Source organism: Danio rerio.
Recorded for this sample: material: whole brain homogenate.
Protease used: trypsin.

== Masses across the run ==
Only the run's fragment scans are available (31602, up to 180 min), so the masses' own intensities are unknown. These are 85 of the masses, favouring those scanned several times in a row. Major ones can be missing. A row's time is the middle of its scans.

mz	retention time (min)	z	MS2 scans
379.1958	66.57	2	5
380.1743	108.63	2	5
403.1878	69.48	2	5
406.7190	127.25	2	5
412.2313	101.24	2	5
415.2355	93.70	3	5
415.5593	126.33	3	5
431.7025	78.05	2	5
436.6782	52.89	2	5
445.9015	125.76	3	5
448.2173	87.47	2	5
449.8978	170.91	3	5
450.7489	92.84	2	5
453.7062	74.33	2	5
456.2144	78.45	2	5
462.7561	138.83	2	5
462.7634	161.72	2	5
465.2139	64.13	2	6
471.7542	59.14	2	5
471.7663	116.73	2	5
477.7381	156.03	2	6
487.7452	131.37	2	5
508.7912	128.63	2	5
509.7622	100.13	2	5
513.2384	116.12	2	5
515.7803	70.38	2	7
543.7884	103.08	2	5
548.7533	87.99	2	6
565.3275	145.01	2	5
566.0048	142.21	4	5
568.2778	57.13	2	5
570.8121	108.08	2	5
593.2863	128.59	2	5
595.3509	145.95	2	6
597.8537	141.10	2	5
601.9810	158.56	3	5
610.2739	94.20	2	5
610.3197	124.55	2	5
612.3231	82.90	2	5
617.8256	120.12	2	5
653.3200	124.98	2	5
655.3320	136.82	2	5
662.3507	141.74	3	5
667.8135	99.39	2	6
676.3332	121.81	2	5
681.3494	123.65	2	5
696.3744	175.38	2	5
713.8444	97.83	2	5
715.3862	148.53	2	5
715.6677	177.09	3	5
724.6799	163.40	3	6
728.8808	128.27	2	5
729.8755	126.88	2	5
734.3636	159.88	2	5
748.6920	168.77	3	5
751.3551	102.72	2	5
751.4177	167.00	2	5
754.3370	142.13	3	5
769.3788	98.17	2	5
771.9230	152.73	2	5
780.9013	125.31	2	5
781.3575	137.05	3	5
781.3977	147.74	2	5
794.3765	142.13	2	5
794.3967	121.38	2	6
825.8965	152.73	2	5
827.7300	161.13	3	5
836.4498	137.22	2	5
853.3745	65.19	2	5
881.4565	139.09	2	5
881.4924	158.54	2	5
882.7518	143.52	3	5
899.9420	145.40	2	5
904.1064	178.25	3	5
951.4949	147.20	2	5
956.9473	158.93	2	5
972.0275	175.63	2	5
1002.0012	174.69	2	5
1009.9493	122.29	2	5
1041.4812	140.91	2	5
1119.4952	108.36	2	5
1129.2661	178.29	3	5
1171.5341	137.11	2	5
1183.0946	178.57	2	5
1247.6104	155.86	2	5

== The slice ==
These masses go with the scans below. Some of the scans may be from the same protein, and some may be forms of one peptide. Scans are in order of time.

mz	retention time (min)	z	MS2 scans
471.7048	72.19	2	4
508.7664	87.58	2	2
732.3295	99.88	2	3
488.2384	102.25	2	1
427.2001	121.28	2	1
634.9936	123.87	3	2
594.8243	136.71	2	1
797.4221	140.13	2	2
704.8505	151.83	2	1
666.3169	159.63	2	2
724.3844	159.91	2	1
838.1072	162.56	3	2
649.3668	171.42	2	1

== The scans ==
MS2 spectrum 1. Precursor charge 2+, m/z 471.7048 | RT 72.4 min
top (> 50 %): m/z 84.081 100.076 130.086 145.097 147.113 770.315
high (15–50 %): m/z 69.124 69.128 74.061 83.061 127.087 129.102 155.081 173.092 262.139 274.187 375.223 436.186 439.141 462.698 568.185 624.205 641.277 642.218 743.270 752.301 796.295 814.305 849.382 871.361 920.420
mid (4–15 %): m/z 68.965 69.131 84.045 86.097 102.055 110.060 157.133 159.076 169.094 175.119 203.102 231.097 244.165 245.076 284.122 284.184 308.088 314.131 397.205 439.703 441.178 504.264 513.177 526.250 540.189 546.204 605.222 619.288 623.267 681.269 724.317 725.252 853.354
Explained peaks:
147.113 y(1)
375.223 y(3)
504.264 y(4)
619.288 y(5)
439.141 b(4)
568.185 b(5)
796.295 b(7)
129.102 y(1)-H2O
130.086 y(1)-NH3
84.045 a(1)
540.189 a(5)
462.698 precursor-H2O^2+
84.081 imm K-NH3
86.097 imm L/I
102.055 imm E
Best hit: [Gln->pyro-Glu]-QDPDEDIK (75%) or [Gln->pyro-Glu]-QDPDEIDK (15%)
The order of two neighbouring residues is in doubt.
From: Mitogen-activated protein kinase kinase kinase (map3k21, A0A2R8RXI8), if the peptide is right

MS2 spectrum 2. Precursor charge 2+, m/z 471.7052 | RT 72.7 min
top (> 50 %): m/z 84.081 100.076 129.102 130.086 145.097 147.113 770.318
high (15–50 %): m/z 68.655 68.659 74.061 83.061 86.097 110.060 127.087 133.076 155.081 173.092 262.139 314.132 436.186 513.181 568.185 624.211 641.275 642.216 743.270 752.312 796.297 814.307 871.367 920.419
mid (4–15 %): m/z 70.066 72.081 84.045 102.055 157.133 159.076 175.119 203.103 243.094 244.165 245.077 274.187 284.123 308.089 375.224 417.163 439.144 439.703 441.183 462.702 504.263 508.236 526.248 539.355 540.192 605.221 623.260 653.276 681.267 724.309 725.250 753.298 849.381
Explained peaks:
147.113 y(1)
375.224 y(3)
504.263 y(4)
439.144 b(4)
568.185 b(5)
796.297 b(7)
129.102 y(1)-H2O
130.086 y(1)-NH3
84.045 a(1)
540.192 a(5)
462.702 precursor-H2O^2+
70.066 imm P
84.081 imm K-NH3
86.097 imm L/I
102.055 imm E
Best hit: [Gln->pyro-Glu]-QDPDEDIK (80%) or [Gln->pyro-Glu]-QDPDEIDK (10%)
The order of two neighbouring residues is in doubt.
From: Mitogen-activated protein kinase kinase kinase (map3k21, A0A2R8RXI8), if the peptide is right

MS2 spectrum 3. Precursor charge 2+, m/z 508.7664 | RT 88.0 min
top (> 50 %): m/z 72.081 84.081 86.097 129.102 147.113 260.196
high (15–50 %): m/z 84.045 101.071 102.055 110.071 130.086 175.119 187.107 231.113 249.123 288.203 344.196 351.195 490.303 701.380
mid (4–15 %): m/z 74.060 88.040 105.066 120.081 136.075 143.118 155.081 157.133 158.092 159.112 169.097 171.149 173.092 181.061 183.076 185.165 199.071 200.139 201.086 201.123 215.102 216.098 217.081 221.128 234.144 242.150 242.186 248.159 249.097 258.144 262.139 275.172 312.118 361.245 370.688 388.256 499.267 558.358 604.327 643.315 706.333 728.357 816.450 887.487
Explained peaks:
147.113 y(1)
275.172 y(2)
388.256 y(3)
558.358 y(5)
816.450 y(7)
887.487 y(8)
201.086 b(2)
129.102 y(1)-H2O
130.086 y(1)-NH3
258.144 y(2)-NH3
183.076 b(2)-H2O
312.118 b(3)-H2O
102.055 a(1)
173.092 a(2)
72.081 imm V
84.045 imm E-H2O
84.081 imm K-NH3
86.097 imm L/I
101.071 imm Q
Best hit: EAEEAVIQK (95%)
From: Methyl-CpG-binding domain protein 1b (mbd1b, Q7SZX5)

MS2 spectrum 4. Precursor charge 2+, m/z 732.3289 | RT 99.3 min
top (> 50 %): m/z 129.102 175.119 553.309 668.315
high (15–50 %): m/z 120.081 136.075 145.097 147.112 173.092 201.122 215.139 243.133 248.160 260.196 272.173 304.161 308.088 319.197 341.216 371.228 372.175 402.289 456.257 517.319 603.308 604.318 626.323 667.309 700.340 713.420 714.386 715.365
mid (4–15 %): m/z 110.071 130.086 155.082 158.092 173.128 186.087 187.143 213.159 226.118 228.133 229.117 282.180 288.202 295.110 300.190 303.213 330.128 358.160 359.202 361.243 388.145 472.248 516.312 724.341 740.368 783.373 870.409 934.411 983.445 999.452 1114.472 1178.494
Explained peaks:
175.119 y(1)
359.202 y(3)
456.257 y(4)
553.309 y(5)
700.340 y(6)
934.411 y(8)
173.092 b(2)
158.092 y(1)-NH3
870.409 y(8)-CH4SO
999.452 y(9)-CH4SO
155.082 b(2)-H2O
145.097 a(2)
358.160 int. LDE
Best hit: TALDESM[Oxidation]M[Oxidation]PPPSR (99%)
From: Double-strand-break repair protein rad21 homolog A (rad21a, Q6TEL1)

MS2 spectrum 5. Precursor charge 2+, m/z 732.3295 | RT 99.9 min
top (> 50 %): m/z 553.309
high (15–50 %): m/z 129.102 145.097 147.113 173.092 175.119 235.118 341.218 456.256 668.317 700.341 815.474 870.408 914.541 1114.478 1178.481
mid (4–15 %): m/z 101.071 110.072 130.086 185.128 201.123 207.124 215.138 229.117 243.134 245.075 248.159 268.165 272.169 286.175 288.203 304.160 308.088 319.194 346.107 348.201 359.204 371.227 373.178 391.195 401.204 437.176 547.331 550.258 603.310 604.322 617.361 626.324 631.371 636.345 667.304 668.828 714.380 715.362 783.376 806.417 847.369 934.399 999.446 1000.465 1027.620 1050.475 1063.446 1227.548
The same precursor as scan 4. Shared peaks include that scan's b(2), y(1), y(3), y(4), y(5) and y(6).
Explained peaks:
175.119 y(1)
359.204 y(3)
456.256 y(4)
553.309 y(5)
700.341 y(6)
847.369 y(7)
1063.446 y(9)
1178.481 y(10)
173.092 b(2)
286.175 b(3)
401.204 b(4)
636.345 y(6)-CH4SO
783.376 y(7)-CH4SO
870.408 y(8)-CH4SO
1114.478 y(10)-CH4SO
268.165 b(3)-H2O
145.097 a(2)
Best hit: TALDESM[Oxidation]M[Oxidation]PPPSR (99%)
From: Double-strand-break repair protein rad21 homolog A (rad21a, Q6TEL1)

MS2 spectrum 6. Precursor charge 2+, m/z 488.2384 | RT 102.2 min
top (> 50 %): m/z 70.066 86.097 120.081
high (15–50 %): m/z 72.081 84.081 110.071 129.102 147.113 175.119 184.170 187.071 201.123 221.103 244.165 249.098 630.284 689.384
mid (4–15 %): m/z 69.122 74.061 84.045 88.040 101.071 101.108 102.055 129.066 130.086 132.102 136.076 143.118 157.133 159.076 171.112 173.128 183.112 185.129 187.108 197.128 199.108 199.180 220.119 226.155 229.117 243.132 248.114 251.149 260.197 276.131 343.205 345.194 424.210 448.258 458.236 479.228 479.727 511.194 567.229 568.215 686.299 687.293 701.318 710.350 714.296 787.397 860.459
Explained peaks:
147.113 y(1)
244.165 y(2)
448.258 y(4)
710.350 y(6)
424.210 y(7)^2+
129.102 y(1)-H2O
130.086 y(1)-NH3
226.155 y(2)-H2O
248.114 b(2)-H2O
249.098 b(2)-NH3
511.194 b(4)-NH3
567.229 b(5)-H2O
568.215 b(5)-NH3
714.296 b(6)-H2O
101.071 a(1)
479.228 precursor-H2O^2+
479.727 precursor-NH3^2+
70.066 imm P
84.045 imm Q-NH3
84.081 imm K-NH3
88.040 imm D
101.108 imm K
110.071 imm H
120.081 imm F
Best hit: QHFDGFPK (99%)
From: Prostaglandin reductase 1 (ptgr1.1, Q5PRB9)

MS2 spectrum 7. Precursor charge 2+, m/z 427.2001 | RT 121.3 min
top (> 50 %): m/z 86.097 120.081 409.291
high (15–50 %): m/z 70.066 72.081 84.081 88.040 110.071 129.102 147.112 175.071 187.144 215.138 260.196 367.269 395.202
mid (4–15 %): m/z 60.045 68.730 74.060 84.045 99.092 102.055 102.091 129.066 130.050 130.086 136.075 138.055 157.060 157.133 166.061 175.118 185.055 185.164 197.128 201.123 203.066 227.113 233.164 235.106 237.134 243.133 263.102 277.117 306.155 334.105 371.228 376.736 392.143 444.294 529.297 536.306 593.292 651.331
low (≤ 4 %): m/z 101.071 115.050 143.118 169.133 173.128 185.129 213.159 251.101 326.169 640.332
Explained peaks:
147.112 y(1)
260.196 y(2)
536.306 y(4)
651.331 y(5)
326.169 y(5)^2+
203.066 b(2)
129.102 y(1)-H2O
130.086 y(1)-NH3
371.228 y(3)-H2O
185.055 b(2)-H2O
88.040 a(1)
175.071 a(2)
392.143 int. DFE
60.045 imm S
84.045 imm E-H2O
84.081 imm K-NH3
86.097 imm L/I
102.055 imm E
120.081 imm F
Best hit: DSDFELK (98%)
From: Prostaglandin reductase 1 (ptgr1.1, Q5PRB9)

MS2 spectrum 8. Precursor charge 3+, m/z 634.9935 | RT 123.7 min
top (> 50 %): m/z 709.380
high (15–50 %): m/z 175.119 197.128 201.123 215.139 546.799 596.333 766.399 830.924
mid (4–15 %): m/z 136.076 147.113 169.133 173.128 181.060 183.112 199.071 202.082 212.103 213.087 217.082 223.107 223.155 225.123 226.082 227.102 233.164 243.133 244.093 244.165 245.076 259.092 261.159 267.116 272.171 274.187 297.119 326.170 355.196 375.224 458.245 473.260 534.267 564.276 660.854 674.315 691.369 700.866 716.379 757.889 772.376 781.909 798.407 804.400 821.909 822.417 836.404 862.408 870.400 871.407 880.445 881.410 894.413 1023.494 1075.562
Explained peaks:
175.119 y(1)
546.799 y(9)^2+
596.333 y(10)^2+
660.854 y(11)^2+
709.380 y(12)^2+
766.399 y(13)^2+
830.924 y(14)^2+
243.133 b(2)
822.417 y(7)-NH3
1075.562 y(9)-NH3
700.866 y(12)-NH3^2+
757.889 y(13)-NH3^2+
225.123 b(2)-H2O
215.139 a(2)
169.133 int. VP-CO
197.128 int. VP
212.103 int. NP
226.082 int. EN-H2O
227.102 int. PE
244.093 int. EN
259.092 int. EE
326.170 int. PEV
Best hit: ELENPEVPREEVLGHR (90%)
From: Double-strand-break repair protein rad21 homolog A (rad21a, Q6TEL1)

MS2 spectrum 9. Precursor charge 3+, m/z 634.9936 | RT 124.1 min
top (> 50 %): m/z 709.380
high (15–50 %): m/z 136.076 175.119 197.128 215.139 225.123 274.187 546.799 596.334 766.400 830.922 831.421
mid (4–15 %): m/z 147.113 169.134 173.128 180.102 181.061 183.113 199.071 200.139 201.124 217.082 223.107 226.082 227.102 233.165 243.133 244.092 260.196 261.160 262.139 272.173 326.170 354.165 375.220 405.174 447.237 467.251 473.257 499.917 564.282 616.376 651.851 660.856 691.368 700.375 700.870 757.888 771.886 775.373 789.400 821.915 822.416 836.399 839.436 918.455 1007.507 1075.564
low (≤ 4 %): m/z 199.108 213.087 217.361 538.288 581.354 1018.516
The same precursor as scan 8 and at about the same time. Recurring here: that scan's b(2), y(1), y(9)^2+, y(10)^2+, y(11)^2+, y(12)^2+, y(13)^2+ and y(14)^2+.
Explained peaks:
175.119 y(1)
581.354 y(5)
839.436 y(7)
546.799 y(9)^2+
596.334 y(10)^2+
660.856 y(11)^2+
709.380 y(12)^2+
766.400 y(13)^2+
830.922 y(14)^2+
243.133 b(2)
822.416 y(7)-NH3
1075.564 y(9)-NH3
538.288 y(9)-NH3^2+
651.851 y(11)-H2O^2+
700.375 y(12)-H2O^2+
700.870 y(12)-NH3^2+
757.888 y(13)-NH3^2+
821.915 y(14)-H2O^2+
225.123 b(2)-H2O
354.165 b(3)-H2O
215.139 a(2)
169.134 int. VP-CO
197.128 int. VP
199.108 int. PE-CO
226.082 int. EN-H2O
227.102 int. PE
244.092 int. EN
326.170 int. PEV
831.421 y(14)^2+ isotope
Best hit: ELENPEVPREEVLGHR (99%)
From: Double-strand-break repair protein rad21 homolog A (rad21a, Q6TEL1)

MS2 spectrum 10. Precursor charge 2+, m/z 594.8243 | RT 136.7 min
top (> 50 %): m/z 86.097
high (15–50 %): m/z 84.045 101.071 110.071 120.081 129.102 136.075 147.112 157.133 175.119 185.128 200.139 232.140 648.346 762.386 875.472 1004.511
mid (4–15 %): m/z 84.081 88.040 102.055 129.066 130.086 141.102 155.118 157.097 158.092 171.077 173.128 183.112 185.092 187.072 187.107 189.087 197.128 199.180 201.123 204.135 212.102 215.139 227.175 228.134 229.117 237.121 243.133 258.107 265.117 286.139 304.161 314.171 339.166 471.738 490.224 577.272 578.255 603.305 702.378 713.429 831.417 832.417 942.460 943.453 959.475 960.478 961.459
Explained peaks:
175.119 y(1)
648.346 y(5)
762.386 y(6)
875.472 y(7)
1004.511 y(8)
185.128 b(2)
314.171 b(3)
158.092 y(1)-NH3
157.133 a(2)
84.045 imm E-H2O
86.097 imm L/I
102.055 imm E
136.075 imm Y
Best hit: AIELNPNYVR (99%)
From: Tetratricopeptide repeat protein 1 (ttc1, A0AB32T939)
Probably co-isolated: NLQEVLGEER/2 at m/z 593.81, with b(2) 228.134, y(2) 304.161, y(4) 490.224, y(5) 603.305, y(6) 702.378, y(7) 831.417, y(8) 959.475

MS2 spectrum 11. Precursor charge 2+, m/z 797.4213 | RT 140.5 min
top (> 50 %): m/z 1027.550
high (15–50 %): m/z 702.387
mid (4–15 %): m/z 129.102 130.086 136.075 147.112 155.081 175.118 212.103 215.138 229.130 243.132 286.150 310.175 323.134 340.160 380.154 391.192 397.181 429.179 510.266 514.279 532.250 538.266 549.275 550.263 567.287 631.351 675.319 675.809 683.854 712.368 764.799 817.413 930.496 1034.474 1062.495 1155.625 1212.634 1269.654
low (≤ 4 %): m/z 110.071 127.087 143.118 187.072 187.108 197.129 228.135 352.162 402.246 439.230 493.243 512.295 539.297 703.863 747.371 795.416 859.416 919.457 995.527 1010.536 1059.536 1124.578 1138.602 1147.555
Explained peaks: nothing assigned
Best hit: no confident match

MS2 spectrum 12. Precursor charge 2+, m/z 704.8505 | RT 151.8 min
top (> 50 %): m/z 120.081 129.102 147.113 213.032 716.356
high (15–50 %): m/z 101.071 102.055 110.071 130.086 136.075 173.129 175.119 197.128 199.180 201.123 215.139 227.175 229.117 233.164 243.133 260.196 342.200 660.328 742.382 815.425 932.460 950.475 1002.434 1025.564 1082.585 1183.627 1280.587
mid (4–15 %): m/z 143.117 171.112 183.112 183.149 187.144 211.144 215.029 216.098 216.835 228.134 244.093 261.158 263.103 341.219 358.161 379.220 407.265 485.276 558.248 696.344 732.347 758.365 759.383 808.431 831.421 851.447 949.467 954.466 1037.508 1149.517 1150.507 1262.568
Explained peaks:
147.113 y(1)
260.196 y(2)
407.265 y(3)
851.447 y(7)
1037.508 y(9)
1280.587 y(12)
558.248 b(6)
758.365 b(8)
1002.434 b(10)
1149.517 b(11)
1262.568 b(12)
129.102 y(1)-H2O
130.086 y(1)-NH3
696.344 precursor-NH3^2+
244.093 int. GGE
358.161 int. LED
102.055 imm E
120.081 imm F
Best hit: KGGEADSLEDFLK (75%) or KGGEADSLDEFLK (20%)
Another sequence also explains some of the peaks.
From: Double-strand-break repair protein rad21 homolog A (rad21a, Q6TEL1), if the peptide is right
Probably co-isolated: ILTGPIVPEEVSR/2 at m/z 705.40, with y(1) 175.119, b(2) 227.175, y(6) 716.356, y(7) 815.425, y(9) 1025.564, y(10) 1082.585, y(11) 1183.627

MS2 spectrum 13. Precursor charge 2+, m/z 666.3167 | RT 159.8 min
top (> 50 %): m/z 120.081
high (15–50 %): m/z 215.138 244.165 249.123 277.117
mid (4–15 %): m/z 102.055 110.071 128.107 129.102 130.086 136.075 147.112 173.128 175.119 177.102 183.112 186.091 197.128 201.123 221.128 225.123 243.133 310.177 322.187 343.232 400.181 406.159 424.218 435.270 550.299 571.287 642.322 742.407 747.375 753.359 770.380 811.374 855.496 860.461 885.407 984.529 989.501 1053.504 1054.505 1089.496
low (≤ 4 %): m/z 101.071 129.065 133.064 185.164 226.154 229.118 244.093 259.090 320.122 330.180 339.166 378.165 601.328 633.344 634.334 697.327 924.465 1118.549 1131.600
Explained peaks:
147.112 y(1)
310.177 y(2)
424.218 y(3)
571.287 y(4)
642.322 y(5)
770.380 y(6)
885.407 y(7)
1089.496 y(9)
243.133 b(2)
129.102 y(1)-H2O
130.086 y(1)-NH3
753.359 y(6)-NH3
225.123 b(2)-H2O
102.055 a(1)
215.138 a(2)
244.093 int. DQ
320.122 int. GFD
101.071 imm Q
120.081 imm F
136.075 imm Y
Best hit: ELGFDQAFNYK (99%)
From: Prostaglandin reductase 1 (ptgr1.1, Q5PRB9)
Probably co-isolated: VTFELNADVVPK/2 at m/z 666.36, with b(2) 201.123, y(2) 244.165, y(3) 343.232, y(7) 742.407, y(8) 855.496, y(9) 984.529, y(10) 1131.600

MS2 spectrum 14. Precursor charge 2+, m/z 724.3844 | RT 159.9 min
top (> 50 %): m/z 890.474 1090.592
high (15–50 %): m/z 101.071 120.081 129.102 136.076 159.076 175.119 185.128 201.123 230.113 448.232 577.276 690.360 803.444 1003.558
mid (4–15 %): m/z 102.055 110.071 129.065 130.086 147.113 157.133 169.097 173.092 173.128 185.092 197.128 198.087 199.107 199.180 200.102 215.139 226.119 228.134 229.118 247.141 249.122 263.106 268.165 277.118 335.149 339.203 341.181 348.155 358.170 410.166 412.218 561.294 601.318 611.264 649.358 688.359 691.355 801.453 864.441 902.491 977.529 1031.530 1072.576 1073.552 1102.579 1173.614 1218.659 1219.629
Explained peaks:
175.119 y(1)
335.149 y(2)
448.232 y(3)
577.276 y(4)
690.360 y(5)
803.444 y(6)
890.474 y(7)
1003.558 y(8)
1090.592 y(9)
1218.659 y(10)
159.076 b(2)
230.113 b(3)
358.170 b(4)
1072.576 y(9)-H2O
601.318 y(10)-NH3^2+
129.065 int. GA
173.128 int. SI-CO
200.102 int. AQ
201.123 int. SI
101.071 imm Q
102.055 imm E
Best hit: TGAQSISLLELC[Carbamidomethyl]R (99%)
From: Double-strand-break repair protein rad21 homolog A (rad21a, Q6TEL1)
Probably co-isolated: FEAAETLEEAALR/2 at m/z 725.37, with b(2) 277.118, b(3) 348.155, y(6) 688.359, y(8) 902.491, y(9) 1031.530, y(10) 1102.579, y(11) 1173.614

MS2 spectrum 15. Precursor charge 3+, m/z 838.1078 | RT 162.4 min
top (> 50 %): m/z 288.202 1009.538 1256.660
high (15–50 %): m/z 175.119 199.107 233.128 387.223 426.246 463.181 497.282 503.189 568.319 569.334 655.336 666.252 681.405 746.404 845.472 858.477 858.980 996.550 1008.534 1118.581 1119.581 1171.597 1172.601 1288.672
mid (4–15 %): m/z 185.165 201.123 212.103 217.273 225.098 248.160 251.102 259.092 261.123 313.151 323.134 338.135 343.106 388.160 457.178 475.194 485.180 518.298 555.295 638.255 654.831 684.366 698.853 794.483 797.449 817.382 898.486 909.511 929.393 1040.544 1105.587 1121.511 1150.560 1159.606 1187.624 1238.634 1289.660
Explained peaks:
175.119 y(1)
426.246 y(4)
497.282 y(5)
568.319 y(6)
681.405 y(7)
794.483 y(8)
909.511 y(9)
996.550 y(10)
1159.606 y(11)
569.334 b(5)
684.366 b(6)
797.449 b(7)
898.486 b(8)
1256.660 b(11)
1119.581 y(21)-H2O^2+
1009.538 b(9)-NH3
555.295 b(10)-H2O^2+
1238.634 b(11)-H2O
233.128 int. PY-CO
251.102 int. YS
261.123 int. PY
463.181 int. PYSD
Best hit: KQQAIDLTQTEPYSDIIAAPGPR (99%)
From: Double-strand-break repair protein rad21 homolog A (rad21a, Q6TEL1)
Probably co-isolated: DYSHYYVTIEDLR/2 at m/z 837.40, with y(2) 288.202, b(4) 503.189, b(5) 666.252, y(6) 746.404, y(7) 845.472, y(8) 1008.534, y(9) 1171.597

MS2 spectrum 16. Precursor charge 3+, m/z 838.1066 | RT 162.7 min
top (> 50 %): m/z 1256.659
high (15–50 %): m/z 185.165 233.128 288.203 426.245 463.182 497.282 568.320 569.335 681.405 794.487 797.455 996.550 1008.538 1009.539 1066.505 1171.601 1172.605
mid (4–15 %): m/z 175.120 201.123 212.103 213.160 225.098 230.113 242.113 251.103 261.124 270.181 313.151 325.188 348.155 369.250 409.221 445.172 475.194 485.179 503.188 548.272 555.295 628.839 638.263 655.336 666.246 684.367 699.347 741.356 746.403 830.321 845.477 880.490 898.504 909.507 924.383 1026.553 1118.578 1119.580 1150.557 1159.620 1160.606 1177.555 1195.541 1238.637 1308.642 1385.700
Same precursor as scan 15 and at about the same time. Shared peaks include scan 15's y(4), y(5), y(6), y(7), y(8), y(9), y(10) and y(11).
Explained peaks:
175.120 y(1)
426.245 y(4)
497.282 y(5)
568.320 y(6)
681.405 y(7)
794.487 y(8)
909.507 y(9)
996.550 y(10)
1159.620 y(11)
1385.700 y(13)
569.335 b(5)
684.367 b(6)
797.455 b(7)
898.504 b(8)
1026.553 b(9)
1256.659 b(11)
628.839 b(11)^2+
409.221 y(4)-NH3
1119.580 y(21)-H2O^2+
880.490 b(8)-H2O
1008.538 b(9)-H2O
1009.539 b(9)-NH3
555.295 b(10)-H2O^2+
1238.637 b(11)-H2O
1160.606 b(22)-H2O^2+
212.103 int. TQ-H2O
230.113 int. TQ
233.128 int. PY-CO
251.103 int. YS
261.124 int. PY
348.155 int. PYS
369.250 int. IIAA
463.182 int. PYSD
Best hit: KQQAIDLTQTEPYSDIIAAPGPR (99%)
From: Double-strand-break repair protein rad21 homolog A (rad21a, Q6TEL1)
Probably co-isolated: DYSHYYVTIEDLR/2 at m/z 837.40, with y(2) 288.203, b(4) 503.188, y(6) 746.403, y(7) 845.477, y(9) 1171.601

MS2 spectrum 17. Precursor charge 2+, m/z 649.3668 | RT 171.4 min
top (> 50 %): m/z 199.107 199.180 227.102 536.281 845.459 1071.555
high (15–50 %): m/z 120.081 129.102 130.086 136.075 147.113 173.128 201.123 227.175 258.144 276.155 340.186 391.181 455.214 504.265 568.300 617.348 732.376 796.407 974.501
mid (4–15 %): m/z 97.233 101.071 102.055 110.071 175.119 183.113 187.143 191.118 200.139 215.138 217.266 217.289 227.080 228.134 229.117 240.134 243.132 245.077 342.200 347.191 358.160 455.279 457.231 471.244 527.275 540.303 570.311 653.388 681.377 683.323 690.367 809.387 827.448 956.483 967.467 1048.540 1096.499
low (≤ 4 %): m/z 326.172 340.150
Explained peaks:
147.113 y(1)
276.155 y(2)
391.181 y(3)
504.265 y(4)
617.348 y(5)
732.376 y(6)
845.459 y(7)
974.501 y(8)
1071.555 y(9)
536.281 y(9)^2+
227.175 b(2)
681.377 b(6)
129.102 y(1)-H2O
130.086 y(1)-NH3
258.144 y(2)-H2O
827.448 y(7)-H2O
956.483 y(8)-H2O
527.275 y(9)-H2O^2+
199.180 a(2)
653.388 a(6)
199.107 int. PE-CO
201.123 int. LD-CO
215.138 int. EL-CO
227.102 int. PE
229.117 int. LD
243.132 int. EL
245.077 int. DE
340.150 int. ELD-H2O
340.186 int. IPE
342.200 int. LDL
358.160 int. ELD
455.214 int. PELD
457.231 int. DLLD
471.244 int. ELDL
568.300 int. PELDL
102.055 imm E
Best hit: LIPELDLLDEK (99%)
From: Double-strand-break repair protein rad21 homolog A (rad21a, Q6TEL1)

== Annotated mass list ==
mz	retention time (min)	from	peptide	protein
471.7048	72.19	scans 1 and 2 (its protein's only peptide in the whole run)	[Gln->pyro-Glu]-QDPDEDIK (uncertain)	map3k21, if the peptide is right (rests on one peptide)
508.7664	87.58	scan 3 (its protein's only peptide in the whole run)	EAEEAVIQK	mbd1b (rests on one peptide)
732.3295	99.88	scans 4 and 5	TALDESM[Oxidation]M[Oxidation]PPPSR	rad21a
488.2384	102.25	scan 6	QHFDGFPK	ptgr1.1
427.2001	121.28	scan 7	DSDFELK	ptgr1.1
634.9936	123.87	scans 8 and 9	ELENPEVPREEVLGHR	rad21a
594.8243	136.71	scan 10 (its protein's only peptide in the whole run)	AIELNPNYVR	ttc1 (rests on one peptide)
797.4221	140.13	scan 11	unknown	-
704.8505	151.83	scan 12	KGGEADSLEDFLK (uncertain)	rad21a, if the peptide is right
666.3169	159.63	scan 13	ELGFDQAFNYK	ptgr1.1
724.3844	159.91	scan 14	TGAQSISLLELC[Carbamidomethyl]R	rad21a
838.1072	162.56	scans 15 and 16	KQQAIDLTQTEPYSDIIAAPGPR	rad21a
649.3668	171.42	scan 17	LIPELDLLDEK	rad21a

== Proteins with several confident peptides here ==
- Scans 4, 5, 8, 9, 14, 15, 16 and 17: 5 peptides of Double-strand-break repair protein rad21 homolog A (rad21a, Q6TEL1). These scans cover residues 420-435, 460-472, 530-540, 586-598 and 617-639 of its 643 residues. Scan 12 may belong here too.
- Scans 6, 7 and 13: 3 peptides of Prostaglandin reductase 1 (ptgr1.1, Q5PRB9). These scans cover residues 11-25 and 185-195 of its 329 residues.